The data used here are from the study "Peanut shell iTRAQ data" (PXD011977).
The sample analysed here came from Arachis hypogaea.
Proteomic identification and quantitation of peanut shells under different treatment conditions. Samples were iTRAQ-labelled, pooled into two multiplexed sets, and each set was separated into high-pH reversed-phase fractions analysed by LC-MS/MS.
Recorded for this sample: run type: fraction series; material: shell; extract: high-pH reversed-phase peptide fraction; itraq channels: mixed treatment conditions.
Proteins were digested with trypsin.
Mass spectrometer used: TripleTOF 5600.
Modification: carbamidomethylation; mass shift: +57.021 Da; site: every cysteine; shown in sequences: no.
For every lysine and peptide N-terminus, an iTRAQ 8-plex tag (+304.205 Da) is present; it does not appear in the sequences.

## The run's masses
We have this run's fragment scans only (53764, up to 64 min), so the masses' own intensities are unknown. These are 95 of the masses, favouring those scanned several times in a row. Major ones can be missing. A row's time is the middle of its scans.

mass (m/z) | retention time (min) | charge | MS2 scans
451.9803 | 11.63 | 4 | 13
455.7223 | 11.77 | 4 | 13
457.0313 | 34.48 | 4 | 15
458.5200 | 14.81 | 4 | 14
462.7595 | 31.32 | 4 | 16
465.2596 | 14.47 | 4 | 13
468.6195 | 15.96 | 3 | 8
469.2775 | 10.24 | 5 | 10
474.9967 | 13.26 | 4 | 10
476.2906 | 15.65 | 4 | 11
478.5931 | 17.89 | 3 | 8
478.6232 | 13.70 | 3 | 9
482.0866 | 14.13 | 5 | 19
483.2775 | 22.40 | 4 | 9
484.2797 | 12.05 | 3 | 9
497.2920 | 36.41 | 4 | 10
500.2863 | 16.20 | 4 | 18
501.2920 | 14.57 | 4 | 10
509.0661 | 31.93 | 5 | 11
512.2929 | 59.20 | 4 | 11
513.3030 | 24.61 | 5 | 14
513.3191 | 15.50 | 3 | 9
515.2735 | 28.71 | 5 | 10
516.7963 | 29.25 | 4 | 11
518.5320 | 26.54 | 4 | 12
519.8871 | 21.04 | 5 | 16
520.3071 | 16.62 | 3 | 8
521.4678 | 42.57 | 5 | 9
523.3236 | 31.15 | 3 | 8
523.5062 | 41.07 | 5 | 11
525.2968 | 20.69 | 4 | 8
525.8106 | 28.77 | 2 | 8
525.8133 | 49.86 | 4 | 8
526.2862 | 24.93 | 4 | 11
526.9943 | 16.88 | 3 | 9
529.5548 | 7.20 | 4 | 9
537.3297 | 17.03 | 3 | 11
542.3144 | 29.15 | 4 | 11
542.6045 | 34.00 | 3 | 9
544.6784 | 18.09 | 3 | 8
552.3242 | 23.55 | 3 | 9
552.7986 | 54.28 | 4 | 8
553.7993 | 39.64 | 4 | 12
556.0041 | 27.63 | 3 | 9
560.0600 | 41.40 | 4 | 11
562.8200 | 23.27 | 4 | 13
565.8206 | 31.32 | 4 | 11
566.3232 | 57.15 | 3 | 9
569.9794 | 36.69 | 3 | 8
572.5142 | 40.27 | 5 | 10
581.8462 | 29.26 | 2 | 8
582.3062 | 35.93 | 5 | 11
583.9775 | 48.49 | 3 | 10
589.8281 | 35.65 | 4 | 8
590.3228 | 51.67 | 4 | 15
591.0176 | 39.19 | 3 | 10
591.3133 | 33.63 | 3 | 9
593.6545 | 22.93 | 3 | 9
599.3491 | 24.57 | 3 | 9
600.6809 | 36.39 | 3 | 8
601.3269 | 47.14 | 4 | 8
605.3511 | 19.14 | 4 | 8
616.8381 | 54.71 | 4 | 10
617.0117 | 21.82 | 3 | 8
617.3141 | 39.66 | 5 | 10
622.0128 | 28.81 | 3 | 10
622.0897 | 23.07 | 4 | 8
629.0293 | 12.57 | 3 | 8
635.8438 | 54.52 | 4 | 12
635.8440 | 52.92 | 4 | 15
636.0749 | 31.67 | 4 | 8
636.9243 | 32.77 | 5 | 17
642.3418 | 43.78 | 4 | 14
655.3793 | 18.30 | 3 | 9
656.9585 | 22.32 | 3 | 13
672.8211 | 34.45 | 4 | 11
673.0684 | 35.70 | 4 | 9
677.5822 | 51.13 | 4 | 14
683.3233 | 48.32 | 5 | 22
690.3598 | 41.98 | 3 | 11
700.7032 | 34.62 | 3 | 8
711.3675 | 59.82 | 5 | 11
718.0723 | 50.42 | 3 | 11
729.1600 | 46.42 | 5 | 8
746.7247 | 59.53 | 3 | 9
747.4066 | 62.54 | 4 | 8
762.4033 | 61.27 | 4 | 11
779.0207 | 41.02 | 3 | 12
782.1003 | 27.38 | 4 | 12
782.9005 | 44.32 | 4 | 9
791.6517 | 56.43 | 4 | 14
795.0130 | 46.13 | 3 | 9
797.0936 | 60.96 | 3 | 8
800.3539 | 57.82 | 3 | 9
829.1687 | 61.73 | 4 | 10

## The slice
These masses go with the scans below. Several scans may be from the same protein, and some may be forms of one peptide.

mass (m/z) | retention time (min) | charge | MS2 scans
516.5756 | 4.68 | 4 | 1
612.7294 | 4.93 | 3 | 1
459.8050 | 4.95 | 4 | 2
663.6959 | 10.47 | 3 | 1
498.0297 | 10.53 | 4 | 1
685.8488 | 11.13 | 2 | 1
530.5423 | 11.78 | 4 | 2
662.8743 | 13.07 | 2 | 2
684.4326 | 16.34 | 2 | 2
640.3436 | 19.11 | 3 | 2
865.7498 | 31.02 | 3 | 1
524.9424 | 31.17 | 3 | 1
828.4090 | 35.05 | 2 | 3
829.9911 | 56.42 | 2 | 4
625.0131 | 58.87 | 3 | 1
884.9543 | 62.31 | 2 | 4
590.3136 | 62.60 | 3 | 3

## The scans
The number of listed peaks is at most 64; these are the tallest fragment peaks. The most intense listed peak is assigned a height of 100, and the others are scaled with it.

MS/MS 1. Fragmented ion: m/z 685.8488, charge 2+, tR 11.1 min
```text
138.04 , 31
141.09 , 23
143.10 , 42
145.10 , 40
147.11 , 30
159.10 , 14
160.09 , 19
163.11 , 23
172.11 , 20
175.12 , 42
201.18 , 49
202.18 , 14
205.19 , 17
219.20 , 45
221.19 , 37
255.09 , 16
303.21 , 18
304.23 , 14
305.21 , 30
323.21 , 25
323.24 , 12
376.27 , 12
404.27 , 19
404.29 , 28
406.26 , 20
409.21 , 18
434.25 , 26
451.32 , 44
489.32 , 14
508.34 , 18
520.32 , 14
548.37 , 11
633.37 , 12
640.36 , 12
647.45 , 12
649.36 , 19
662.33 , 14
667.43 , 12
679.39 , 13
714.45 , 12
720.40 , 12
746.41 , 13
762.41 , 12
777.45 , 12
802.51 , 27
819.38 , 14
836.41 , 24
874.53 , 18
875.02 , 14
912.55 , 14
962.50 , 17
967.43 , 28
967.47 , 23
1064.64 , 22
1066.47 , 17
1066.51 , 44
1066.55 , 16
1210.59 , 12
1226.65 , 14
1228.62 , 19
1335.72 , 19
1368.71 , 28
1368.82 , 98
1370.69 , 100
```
Ranked matches:
#1 VMNPTDAYR, 0.90
Protein: Wbp11/ELF5/Saf1 N-terminal domain-containing protein (Ahy_A01g000008, A0A445EJF9)
Peak identities:
y1: 175.12
whole tag: 305.21
b1: 404.29
b3: 649.36
b4: 746.41
y7: 836.41
b6: 962.50
y8: 967.43
precursor: 1370.69

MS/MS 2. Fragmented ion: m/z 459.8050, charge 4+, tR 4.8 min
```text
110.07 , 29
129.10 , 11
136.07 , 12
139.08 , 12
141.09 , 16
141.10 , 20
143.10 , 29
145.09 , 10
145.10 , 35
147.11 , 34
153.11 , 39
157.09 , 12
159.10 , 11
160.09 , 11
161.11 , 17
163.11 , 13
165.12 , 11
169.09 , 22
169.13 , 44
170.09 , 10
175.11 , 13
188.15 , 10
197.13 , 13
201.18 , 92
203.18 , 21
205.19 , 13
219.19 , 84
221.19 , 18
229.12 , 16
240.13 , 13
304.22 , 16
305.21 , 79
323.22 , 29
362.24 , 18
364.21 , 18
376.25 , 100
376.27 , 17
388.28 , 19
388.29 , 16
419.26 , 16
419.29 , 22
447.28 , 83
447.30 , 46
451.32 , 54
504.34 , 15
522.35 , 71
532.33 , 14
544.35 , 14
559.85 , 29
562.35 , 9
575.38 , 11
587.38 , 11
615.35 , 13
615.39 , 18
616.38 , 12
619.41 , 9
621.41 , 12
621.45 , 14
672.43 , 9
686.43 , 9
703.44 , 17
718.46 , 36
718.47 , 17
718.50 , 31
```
Ranked matches:
#1 AAPAAKPVAK, 0.99
Protein: a variant or close relative of H15 domain-containing protein (Ahy_B03g068296, A0A445A9E9)
Peak identities:
internal APA: 240.13
whole tag: 305.21
b1: 376.25
a2: 419.29
b2: 447.28
y1: 451.32
y2-H2O: 504.34
y2: 522.35
b3: 544.35
b6^2: 559.85
internal AAK: 575.38
y3: 621.41
internal PAAK: 672.43
b5: 686.43
y4: 718.47

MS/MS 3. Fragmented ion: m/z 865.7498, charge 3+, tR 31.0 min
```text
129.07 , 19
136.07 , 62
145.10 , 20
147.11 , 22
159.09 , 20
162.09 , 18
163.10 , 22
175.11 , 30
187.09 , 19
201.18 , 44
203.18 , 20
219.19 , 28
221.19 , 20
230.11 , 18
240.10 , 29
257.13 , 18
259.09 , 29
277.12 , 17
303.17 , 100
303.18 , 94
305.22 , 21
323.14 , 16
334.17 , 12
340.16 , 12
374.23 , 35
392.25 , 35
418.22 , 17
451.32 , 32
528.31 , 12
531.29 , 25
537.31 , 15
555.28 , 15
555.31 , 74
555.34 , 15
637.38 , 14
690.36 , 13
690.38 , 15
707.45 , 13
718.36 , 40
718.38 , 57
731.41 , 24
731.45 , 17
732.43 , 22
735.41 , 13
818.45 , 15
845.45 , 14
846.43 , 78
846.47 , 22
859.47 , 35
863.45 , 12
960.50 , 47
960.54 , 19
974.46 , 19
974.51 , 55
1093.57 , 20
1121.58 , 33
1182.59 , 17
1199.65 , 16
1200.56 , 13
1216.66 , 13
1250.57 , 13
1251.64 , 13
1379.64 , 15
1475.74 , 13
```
Ranked matches:
#1 SYYQQFEEQQTQSLIDQR, 0.99
Protein: U1 small nuclear ribonucleoprotein C (Ahy_B09g095733, A0A444XG10)
Peak identities:
y2: 303.18
b1: 392.25
y4: 531.29
b2-H2O: 537.31
b2: 555.31
a3: 690.38
b3: 718.38
y6: 731.41
b4: 846.43
y7: 859.47
y8: 960.50
b5: 974.51
a6: 1093.57
b6: 1121.58
y10: 1216.66
b8: 1379.64

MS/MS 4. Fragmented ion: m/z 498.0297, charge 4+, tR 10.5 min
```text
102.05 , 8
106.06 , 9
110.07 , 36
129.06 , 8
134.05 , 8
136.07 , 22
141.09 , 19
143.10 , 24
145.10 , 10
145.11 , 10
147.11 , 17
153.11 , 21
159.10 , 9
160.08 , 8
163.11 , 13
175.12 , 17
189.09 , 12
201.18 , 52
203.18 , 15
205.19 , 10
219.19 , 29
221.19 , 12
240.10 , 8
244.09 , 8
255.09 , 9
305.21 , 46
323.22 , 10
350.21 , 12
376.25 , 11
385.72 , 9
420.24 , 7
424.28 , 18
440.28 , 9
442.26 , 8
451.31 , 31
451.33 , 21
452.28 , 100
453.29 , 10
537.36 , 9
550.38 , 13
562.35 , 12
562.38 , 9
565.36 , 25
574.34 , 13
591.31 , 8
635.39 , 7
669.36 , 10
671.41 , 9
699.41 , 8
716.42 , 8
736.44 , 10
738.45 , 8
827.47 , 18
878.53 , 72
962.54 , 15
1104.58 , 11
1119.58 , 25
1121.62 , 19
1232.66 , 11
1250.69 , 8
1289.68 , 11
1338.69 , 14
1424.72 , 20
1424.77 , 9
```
Ranked matches:
#1 FLSSEQDPSSKR, 0.99
Protein: Coatomer subunit beta (Ahy_B09g094594, A0A444XBN7)
Peak identities:
y1: 175.12
a1: 424.28
b1: 452.28
a2: 537.36
b2: 565.36
y9^2: 669.36
y5: 878.53
y7-NH3: 1104.58
y7: 1121.62
y8-H2O: 1232.66
y10: 1424.72

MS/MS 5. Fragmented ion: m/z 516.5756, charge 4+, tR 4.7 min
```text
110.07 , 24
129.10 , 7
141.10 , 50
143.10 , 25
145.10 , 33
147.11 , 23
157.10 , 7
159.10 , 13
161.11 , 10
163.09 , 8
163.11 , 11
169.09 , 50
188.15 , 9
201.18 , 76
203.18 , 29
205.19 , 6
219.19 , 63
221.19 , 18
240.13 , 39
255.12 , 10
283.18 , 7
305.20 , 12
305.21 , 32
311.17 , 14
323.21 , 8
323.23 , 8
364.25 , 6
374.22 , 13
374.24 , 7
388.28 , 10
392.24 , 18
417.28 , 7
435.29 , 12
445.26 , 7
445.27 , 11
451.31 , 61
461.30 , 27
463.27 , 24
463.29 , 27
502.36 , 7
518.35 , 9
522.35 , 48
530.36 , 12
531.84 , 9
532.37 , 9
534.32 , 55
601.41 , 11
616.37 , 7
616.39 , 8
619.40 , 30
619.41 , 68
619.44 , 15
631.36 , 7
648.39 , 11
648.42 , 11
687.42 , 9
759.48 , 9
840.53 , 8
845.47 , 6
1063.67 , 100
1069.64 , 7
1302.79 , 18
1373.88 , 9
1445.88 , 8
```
Ranked matches:
#1 SAAPKPAAAAPAK, 0.99
Protein: a variant or close relative of H15 domain-containing protein (Ahy_B03g068296, A0A445A9E9)
Peak identities:
internal AAP: 240.13
whole tag: 305.21
internal PAAA: 311.17
a1: 364.25
b1: 392.24
a2: 435.29
b2-H2O: 445.27
y1: 451.31
b2: 463.29
y2: 522.35
b3: 534.32
b7^2: 616.39
y3: 619.41
b9^2: 687.42
b5: 1063.67
b8: 1302.79

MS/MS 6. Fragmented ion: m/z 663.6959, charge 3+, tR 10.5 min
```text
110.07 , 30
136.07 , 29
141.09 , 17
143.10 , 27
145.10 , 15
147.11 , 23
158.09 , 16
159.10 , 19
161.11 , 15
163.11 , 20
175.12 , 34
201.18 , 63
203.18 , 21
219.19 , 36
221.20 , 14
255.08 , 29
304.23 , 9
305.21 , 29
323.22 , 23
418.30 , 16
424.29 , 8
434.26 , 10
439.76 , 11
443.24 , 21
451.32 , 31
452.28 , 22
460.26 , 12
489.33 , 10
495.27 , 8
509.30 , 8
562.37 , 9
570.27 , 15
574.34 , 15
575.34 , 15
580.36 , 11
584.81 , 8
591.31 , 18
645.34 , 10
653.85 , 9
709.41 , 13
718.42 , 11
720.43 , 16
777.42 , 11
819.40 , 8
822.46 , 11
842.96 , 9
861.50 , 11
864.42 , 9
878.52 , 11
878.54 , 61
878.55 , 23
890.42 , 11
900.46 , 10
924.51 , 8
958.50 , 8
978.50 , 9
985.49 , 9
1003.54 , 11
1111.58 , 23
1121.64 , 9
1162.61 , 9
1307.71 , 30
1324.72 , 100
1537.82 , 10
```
The same neutral mass as scan 4, at another charge and at about the same time. Shared peaks include scan 4's b1, y1, y5 and y7.
Ranked matches:
#1 FLSSEQDPSSKR, 0.90
Protein: Coatomer subunit beta (Ahy_B09g094594, A0A444XBN7)
Peak identities:
y1: 175.12
a1: 424.29
b1: 452.28
y5-NH3: 861.50
y5: 878.54
b6-H2O: 978.50
b7: 1111.58
y7: 1121.64
y11: 1537.82

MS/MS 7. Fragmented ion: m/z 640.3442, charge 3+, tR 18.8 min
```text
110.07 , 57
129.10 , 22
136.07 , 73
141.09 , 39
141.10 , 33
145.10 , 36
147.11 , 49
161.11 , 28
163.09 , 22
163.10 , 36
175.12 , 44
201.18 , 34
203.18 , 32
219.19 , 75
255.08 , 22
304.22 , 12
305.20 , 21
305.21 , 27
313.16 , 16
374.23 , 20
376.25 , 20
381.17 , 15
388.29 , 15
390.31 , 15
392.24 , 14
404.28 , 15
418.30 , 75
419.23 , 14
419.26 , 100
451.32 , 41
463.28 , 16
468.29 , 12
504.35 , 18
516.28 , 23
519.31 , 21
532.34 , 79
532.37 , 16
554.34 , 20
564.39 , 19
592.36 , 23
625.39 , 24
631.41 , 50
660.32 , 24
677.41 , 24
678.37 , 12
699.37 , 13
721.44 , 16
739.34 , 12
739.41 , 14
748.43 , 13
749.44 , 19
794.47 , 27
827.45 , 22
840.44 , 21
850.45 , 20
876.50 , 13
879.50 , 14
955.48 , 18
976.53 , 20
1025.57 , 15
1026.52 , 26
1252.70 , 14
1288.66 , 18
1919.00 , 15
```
Ranked matches:
#1 NIVYVADTENHALR, 0.99
Protein: Thioredoxin domain-containing protein (Ahy_B06g080930, A0A444YJP9)
Peak identities:
y1: 175.12
whole tag: 305.21
b1: 419.26
a2: 504.35
b2: 532.34
b3: 631.41
b4: 794.47
y7: 840.44
b5-NH3: 876.50
y9: 1026.52

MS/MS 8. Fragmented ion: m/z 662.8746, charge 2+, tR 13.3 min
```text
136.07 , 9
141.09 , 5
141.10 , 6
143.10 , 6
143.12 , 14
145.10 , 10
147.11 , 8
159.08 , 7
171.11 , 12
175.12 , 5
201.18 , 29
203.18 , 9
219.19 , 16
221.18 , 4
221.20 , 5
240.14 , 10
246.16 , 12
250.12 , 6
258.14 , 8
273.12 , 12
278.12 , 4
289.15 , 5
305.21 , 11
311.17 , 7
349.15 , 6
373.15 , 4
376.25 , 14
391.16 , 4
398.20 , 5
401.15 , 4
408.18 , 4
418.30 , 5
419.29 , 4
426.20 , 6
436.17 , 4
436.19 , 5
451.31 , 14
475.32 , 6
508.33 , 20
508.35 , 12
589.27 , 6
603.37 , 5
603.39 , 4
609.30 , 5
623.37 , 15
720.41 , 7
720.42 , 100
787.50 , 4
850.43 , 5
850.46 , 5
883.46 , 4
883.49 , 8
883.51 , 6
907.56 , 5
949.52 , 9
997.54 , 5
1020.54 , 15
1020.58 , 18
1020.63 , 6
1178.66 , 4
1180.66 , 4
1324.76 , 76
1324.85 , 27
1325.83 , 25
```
Ranked matches:
#1 AVQIAYEAR, 0.90
Protein: 4-hydroxy-3-methylbut-2-enyl diphosphate reductase (Ahy_B03g068148, A0A445A8U5)
Peak identities:
imm. Y: 136.07
y1: 175.12
y2: 246.16
b1: 376.25
b2: 475.32
b3: 603.37
y5: 609.30
b5: 787.50
y7: 850.43
y8: 949.52

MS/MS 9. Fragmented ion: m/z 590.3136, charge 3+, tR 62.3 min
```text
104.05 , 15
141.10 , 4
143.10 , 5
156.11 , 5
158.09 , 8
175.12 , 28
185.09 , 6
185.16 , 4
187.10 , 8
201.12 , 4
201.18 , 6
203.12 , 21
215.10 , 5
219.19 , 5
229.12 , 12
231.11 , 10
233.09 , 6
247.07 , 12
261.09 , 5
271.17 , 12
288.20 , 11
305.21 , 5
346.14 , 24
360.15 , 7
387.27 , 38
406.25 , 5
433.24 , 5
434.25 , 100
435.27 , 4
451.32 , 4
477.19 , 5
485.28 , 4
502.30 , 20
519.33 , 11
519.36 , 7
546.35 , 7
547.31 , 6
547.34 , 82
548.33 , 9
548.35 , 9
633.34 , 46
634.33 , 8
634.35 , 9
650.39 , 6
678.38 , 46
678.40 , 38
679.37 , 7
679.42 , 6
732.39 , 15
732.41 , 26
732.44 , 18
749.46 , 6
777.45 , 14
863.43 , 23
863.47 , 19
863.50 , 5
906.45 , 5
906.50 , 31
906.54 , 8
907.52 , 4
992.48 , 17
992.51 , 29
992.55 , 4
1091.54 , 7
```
Ranked matches:
#1 EIMVEMVMDVLR, 0.99
Protein: Coatomer subunit beta (Ahy_B09g094594, A0A444XBN7)
Peak identities:
y1-NH3: 158.09
internal DV: 215.10
internal MD: 247.07
internal EM: 261.09
y2-NH3: 271.17
y2: 288.20
whole tag: 305.21
internal MVE: 360.15
y3: 387.27
b1: 434.25
y4-NH3: 485.28
y4: 502.30
b2: 547.34
y5: 633.34
a3: 650.39
b3: 678.38
y6: 732.41
b4: 777.45
y7: 863.43
b5: 906.50
y8: 992.48
y9: 1091.54

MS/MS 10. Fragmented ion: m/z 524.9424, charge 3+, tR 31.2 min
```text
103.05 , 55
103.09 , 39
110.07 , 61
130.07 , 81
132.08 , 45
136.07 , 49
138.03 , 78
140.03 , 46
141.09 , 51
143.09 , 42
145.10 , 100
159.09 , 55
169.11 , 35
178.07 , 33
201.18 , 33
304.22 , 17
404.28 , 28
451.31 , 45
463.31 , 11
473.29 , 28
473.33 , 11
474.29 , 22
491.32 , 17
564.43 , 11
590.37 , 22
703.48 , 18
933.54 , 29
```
Ranked matches: unassigned

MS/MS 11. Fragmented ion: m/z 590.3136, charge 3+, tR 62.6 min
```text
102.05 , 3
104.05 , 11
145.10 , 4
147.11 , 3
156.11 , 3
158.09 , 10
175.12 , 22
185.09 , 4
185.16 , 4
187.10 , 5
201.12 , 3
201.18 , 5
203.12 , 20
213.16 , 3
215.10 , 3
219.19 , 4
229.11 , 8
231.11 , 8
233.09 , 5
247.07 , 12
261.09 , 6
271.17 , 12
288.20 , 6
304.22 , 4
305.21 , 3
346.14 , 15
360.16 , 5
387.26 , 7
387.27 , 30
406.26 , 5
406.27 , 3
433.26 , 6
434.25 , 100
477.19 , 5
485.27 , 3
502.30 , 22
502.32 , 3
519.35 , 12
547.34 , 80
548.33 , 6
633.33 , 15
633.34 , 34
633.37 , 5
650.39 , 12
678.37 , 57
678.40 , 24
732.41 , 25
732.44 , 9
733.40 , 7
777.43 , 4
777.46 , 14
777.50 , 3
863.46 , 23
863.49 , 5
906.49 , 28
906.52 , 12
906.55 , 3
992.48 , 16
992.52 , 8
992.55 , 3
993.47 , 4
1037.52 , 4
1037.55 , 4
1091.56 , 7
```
The same precursor as scan 9 and at about the same time. Shared peaks include that scan's y2, y3, y4, y5, y6, y7, y8 and y9.
Ranked matches:
#1 EIMVEMVMDVLR, 0.99
Protein: Coatomer subunit beta (Ahy_B09g094594, A0A444XBN7)
Peak identities:
y1-NH3: 158.09
y1: 175.12
internal VL-CO: 185.16
internal MV-CO: 203.12
internal VL: 213.16
internal MV: 231.11
internal MD: 247.07
internal EM: 261.09
y2-NH3: 271.17
y2: 288.20
internal VMD: 346.14
internal MVE: 360.16
y3: 387.27
a1: 406.26
b1: 434.25
y4-NH3: 485.27
y4: 502.30
a2: 519.35
b2: 547.34
y5: 633.34
a3: 650.39
b3: 678.37
y6: 732.41
b4: 777.46
y7: 863.46
b5: 906.49
y8: 992.48
b6: 1037.52
y9: 1091.56

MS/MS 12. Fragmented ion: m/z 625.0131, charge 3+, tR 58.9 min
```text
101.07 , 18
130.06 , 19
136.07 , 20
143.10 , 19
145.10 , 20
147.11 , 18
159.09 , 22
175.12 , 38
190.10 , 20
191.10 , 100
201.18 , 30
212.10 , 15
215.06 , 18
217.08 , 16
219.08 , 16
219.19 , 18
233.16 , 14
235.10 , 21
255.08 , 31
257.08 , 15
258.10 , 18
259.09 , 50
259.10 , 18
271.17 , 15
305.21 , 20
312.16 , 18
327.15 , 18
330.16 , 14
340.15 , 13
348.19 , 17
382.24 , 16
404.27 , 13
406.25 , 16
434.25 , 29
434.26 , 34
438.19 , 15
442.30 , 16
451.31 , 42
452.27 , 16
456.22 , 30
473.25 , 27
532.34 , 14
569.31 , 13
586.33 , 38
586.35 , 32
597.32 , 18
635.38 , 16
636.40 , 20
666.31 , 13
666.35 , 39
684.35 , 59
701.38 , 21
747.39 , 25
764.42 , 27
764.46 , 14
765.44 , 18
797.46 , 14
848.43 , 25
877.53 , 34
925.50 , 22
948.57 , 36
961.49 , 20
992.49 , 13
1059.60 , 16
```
Ranked matches:
#1 EYSLQALESFLLR, 0.99
Protein: Cullin-associated NEDD8-dissociated protein 1 (Ahy_A01g000611, A0A445EL13)
Peak identities:
y1: 175.12
internal LES-H2O: 312.16
internal LES: 330.16
a1: 406.25
b1: 434.26
y10-H2O^2: 586.35
b2: 597.32
y5: 635.38
b3: 684.35
y6: 764.42
y7: 877.53
b5: 925.50
y9-NH3: 1059.60

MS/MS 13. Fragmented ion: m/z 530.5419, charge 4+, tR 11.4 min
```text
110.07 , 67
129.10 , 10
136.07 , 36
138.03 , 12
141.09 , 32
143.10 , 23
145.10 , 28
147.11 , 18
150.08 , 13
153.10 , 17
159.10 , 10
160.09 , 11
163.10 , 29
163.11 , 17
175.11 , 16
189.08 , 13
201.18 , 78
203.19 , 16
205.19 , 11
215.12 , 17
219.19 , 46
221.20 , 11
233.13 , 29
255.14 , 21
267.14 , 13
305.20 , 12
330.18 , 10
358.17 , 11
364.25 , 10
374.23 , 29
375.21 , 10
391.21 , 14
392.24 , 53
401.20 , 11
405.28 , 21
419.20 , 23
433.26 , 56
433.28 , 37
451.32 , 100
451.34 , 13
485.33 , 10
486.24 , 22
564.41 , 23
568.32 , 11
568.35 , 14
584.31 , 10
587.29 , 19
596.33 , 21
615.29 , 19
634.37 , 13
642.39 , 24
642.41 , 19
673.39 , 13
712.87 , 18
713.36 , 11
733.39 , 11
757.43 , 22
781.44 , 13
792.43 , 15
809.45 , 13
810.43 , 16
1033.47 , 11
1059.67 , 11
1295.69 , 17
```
Ranked matches:
#1 SPPSHPPYQEMIK, 0.99
Protein: H15 domain-containing protein (Ahy_B03g068296, A0A445A9E9)
Peak identities:
a1: 364.25
b1: 392.24
internal PPSH: 419.20
y1: 451.32
internal PPYQ: 486.24
y2: 564.41
b3-H2O: 568.35
b8^2: 584.31
b4: 673.39
b10^2: 712.87
b5-H2O: 792.43
b5: 810.43
b9: 1295.69

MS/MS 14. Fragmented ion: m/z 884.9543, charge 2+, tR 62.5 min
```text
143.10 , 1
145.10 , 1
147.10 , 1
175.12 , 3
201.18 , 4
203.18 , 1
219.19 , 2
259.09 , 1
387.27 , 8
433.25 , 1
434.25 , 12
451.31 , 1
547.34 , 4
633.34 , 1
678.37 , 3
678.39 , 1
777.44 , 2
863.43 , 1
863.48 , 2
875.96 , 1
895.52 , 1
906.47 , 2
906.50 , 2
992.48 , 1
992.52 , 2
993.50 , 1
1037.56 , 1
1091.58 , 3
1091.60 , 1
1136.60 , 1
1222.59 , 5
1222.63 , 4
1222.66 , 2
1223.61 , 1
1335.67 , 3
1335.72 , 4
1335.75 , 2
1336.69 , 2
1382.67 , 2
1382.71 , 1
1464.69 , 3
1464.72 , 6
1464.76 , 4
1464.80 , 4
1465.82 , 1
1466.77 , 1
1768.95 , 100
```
Same neutral mass as scan 9, in a different charge state and at about the same time. The peaks in common include that scan's b2, b3, b4, b5, y3, y5, y7 and y8.
Ranked matches:
#1 EIMVEMVMDVLR, 0.99
Protein: Coatomer subunit beta (Ahy_B09g094594, A0A444XBN7)
Peak identities:
y3: 387.27
b1: 434.25
b2: 547.34
y5: 633.34
b3: 678.37
b4: 777.44
y7: 863.43
precursor-H2O^2: 875.96
b5: 906.50
y8: 992.48
y9: 1091.58
b7: 1136.60
y10: 1222.59
y11: 1335.67
b9: 1382.67

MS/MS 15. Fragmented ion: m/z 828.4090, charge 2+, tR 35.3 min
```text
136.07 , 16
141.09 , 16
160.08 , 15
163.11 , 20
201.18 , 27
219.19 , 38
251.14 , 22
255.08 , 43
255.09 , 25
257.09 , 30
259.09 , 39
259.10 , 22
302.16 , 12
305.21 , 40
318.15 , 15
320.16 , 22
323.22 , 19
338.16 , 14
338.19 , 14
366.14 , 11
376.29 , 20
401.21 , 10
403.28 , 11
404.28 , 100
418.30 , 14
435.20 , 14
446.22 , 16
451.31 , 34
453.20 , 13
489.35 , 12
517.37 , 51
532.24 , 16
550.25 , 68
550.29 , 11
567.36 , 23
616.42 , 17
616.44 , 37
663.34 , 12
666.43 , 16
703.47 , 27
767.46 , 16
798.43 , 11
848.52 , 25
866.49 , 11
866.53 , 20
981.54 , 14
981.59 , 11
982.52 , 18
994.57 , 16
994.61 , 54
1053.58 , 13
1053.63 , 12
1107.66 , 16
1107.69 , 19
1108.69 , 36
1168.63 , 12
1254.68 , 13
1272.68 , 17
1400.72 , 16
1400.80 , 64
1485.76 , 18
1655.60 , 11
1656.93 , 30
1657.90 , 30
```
Ranked matches: no confident match

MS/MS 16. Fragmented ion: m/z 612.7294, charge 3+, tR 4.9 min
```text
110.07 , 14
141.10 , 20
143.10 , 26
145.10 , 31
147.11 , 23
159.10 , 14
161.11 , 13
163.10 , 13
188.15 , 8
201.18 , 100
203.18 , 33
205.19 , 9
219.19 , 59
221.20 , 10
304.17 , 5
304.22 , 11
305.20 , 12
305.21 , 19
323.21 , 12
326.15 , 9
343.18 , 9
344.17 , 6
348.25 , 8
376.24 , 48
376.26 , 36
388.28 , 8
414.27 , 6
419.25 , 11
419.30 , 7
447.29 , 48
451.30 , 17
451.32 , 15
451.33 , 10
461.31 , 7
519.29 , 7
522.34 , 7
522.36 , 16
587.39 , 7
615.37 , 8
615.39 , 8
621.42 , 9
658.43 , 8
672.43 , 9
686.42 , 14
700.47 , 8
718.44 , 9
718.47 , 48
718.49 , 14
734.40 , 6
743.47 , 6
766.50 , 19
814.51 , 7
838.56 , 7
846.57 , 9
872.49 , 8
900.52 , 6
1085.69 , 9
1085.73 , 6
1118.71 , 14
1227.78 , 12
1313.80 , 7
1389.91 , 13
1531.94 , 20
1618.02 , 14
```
The same neutral mass as scan 2, in a different charge state and at about the same time. The peaks in common include scan 2's b1, b2, b5, y1, y2, y3 and y4.
Ranked matches:
#1 AAPAAKPVAK, 0.99
Protein: a variant or close relative of H15 domain-containing protein (Ahy_B03g068296, A0A445A9E9)
Peak identities:
whole tag: 305.21
a1: 348.25
b1: 376.24
a2: 419.30
b2: 447.29
y1: 451.32
y2: 522.36
a4: 587.39
b4: 615.37
y3: 621.42
b5: 686.42
y4-H2O: 700.47
y4: 718.47
b6: 1118.71
y8: 1389.91

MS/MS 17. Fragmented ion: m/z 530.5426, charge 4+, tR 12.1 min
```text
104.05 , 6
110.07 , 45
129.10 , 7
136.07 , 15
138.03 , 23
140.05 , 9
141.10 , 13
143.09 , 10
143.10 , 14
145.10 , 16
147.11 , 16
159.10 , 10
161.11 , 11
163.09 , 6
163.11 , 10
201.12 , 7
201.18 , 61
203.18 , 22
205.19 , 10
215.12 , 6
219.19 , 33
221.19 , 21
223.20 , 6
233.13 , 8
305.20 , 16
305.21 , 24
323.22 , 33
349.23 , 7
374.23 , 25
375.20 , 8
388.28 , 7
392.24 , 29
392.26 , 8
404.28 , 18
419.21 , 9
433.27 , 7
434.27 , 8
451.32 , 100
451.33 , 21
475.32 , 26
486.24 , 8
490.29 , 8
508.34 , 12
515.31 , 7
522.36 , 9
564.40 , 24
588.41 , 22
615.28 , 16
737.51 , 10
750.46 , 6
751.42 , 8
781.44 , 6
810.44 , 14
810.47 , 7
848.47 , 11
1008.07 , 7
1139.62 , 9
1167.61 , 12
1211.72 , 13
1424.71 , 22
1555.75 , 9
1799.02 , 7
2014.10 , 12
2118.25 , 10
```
Same precursor as scan 13. Shared peaks include that scan's b1, b5, y1 and y2.
Ranked matches:
#1 SPPSHPPYQEMIK, 0.99
Protein: H15 domain-containing protein (Ahy_B03g068296, A0A445A9E9)
Peak identities:
imm. H: 110.07
imm. Y: 136.07
b1: 392.24
internal PPSH: 419.21
y1: 451.32
internal PPYQ: 486.24
y2: 564.40
internal PPYQE: 615.28
b5: 810.44
a8: 1139.62
b8: 1167.61
b10: 1424.71
b11: 1555.75

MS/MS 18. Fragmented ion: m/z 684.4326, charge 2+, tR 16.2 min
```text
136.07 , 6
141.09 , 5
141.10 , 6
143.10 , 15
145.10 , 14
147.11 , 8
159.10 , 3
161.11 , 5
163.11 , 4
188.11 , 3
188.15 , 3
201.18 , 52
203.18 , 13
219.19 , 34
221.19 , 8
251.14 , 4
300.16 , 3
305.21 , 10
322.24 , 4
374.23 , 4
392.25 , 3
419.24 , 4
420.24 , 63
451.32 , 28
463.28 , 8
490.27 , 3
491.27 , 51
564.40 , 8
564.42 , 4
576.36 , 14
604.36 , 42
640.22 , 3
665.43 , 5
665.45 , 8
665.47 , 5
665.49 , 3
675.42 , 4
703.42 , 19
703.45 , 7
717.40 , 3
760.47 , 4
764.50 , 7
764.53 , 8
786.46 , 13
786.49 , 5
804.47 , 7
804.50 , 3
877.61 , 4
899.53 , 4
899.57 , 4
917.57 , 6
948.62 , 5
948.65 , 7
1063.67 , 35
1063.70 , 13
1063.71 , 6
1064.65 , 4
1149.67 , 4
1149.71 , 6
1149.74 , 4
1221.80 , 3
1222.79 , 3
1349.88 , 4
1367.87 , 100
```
Ranked matches:
#1 DAIVTLK, 0.99
Protein: H15 domain-containing protein (Ahy_B03g068296, A0A445A9E9)
Peak identities:
whole tag: 305.21
a1: 392.25
b1: 420.24
y1: 451.32
a2: 463.28
b2: 491.27
y2: 564.40
a3: 576.36
b3: 604.36
y3: 665.45
precursor-H2O^2: 675.42
b4: 703.42
y4: 764.50
b5-H2O: 786.46
b5: 804.47
y5: 877.61
b6-H2O: 899.53
b6: 917.57
y6: 948.65
precursor: 1367.87

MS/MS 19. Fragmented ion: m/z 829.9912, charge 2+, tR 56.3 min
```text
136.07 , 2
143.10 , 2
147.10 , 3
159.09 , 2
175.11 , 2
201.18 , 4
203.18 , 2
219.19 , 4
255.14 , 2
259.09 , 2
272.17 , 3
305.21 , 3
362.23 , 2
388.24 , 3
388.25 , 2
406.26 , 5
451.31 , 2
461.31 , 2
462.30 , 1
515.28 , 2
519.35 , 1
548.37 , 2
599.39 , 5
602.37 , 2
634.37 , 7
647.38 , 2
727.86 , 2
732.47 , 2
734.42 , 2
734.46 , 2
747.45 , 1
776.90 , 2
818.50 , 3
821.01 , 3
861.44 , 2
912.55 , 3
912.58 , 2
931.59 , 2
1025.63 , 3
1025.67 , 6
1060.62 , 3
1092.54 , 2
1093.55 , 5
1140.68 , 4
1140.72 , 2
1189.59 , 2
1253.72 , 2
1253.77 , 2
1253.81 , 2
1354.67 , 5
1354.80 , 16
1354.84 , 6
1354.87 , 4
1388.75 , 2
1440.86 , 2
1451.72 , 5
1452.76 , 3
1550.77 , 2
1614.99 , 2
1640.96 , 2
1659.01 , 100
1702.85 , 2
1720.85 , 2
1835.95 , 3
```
Ranked matches:
#1 TIDIALELITPR, 0.99
Protein: Coatomer subunit beta (Ahy_B09g094594, A0A444XBN7)
Peak identities:
y2: 272.17
b1: 406.26
b2: 519.35
y5: 599.39
b3: 634.37
b4: 747.45
b5: 818.50
precursor-H2O^2: 821.01
y8: 912.55
b6: 931.59
y9: 1025.63
b7: 1060.62
y10: 1140.68
y11: 1253.72

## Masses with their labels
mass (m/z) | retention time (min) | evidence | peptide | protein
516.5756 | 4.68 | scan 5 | SAAPKPAAAAPAK | a variant or close relative of H15 domain-containing protein (A0A445A9E9)
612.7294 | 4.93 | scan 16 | AAPAAKPVAK | a variant or close relative of H15 domain-containing protein (A0A445A9E9)
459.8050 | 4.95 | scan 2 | AAPAAKPVAK | a variant or close relative of H15 domain-containing protein (A0A445A9E9)
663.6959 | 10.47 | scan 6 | FLSSEQDPSSKR | Coatomer subunit beta (A0A444XBN7)
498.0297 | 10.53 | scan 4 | FLSSEQDPSSKR | Coatomer subunit beta (A0A444XBN7)
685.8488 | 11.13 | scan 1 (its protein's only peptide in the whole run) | VMNPTDAYR | Wbp11/ELF5/Saf1 N-terminal domain-containing protein (A0A445EJF9) (rests on one peptide)
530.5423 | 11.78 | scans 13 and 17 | SPPSHPPYQEMIK | H15 domain-containing protein (A0A445A9E9)
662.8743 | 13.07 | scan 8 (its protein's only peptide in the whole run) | AVQIAYEAR | 4-hydroxy-3-methylbut-2-enyl diphosphate reductase (A0A445A8U5) (rests on one peptide)
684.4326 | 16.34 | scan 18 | DAIVTLK | H15 domain-containing protein (A0A445A9E9)
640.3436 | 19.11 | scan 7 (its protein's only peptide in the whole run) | NIVYVADTENHALR | Thioredoxin domain-containing protein (A0A444YJP9) (rests on one peptide)
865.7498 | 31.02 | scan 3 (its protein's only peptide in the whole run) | SYYQQFEEQQTQSLIDQR | U1 small nuclear ribonucleoprotein C (A0A444XG10) (rests on one peptide)
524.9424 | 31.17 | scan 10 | unknown | -
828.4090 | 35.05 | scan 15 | unknown | -
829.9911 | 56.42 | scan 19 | TIDIALELITPR | Coatomer subunit beta (A0A444XBN7)
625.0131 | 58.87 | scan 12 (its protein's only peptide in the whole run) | EYSLQALESFLLR | Cullin-associated NEDD8-dissociated protein 1 (A0A445EL13) (rests on one peptide)
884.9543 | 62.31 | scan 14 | EIMVEMVMDVLR | Coatomer subunit beta (A0A444XBN7)
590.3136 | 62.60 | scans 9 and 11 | EIMVEMVMDVLR | Coatomer subunit beta (A0A444XBN7)

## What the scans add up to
- Scans 2, 5, 13, 16, 17 and 18: 4 peptides of H15 domain-containing protein (Ahy_B03g068296, A0A445A9E9) or of its close relatives.
- Scans 4, 6, 9, 11, 14 and 19: 3 peptides of Coatomer subunit beta (Ahy_B09g094594, A0A444XBN7). These scans cover residues 178-189, 312-323 and 336-347 of its 976 residues.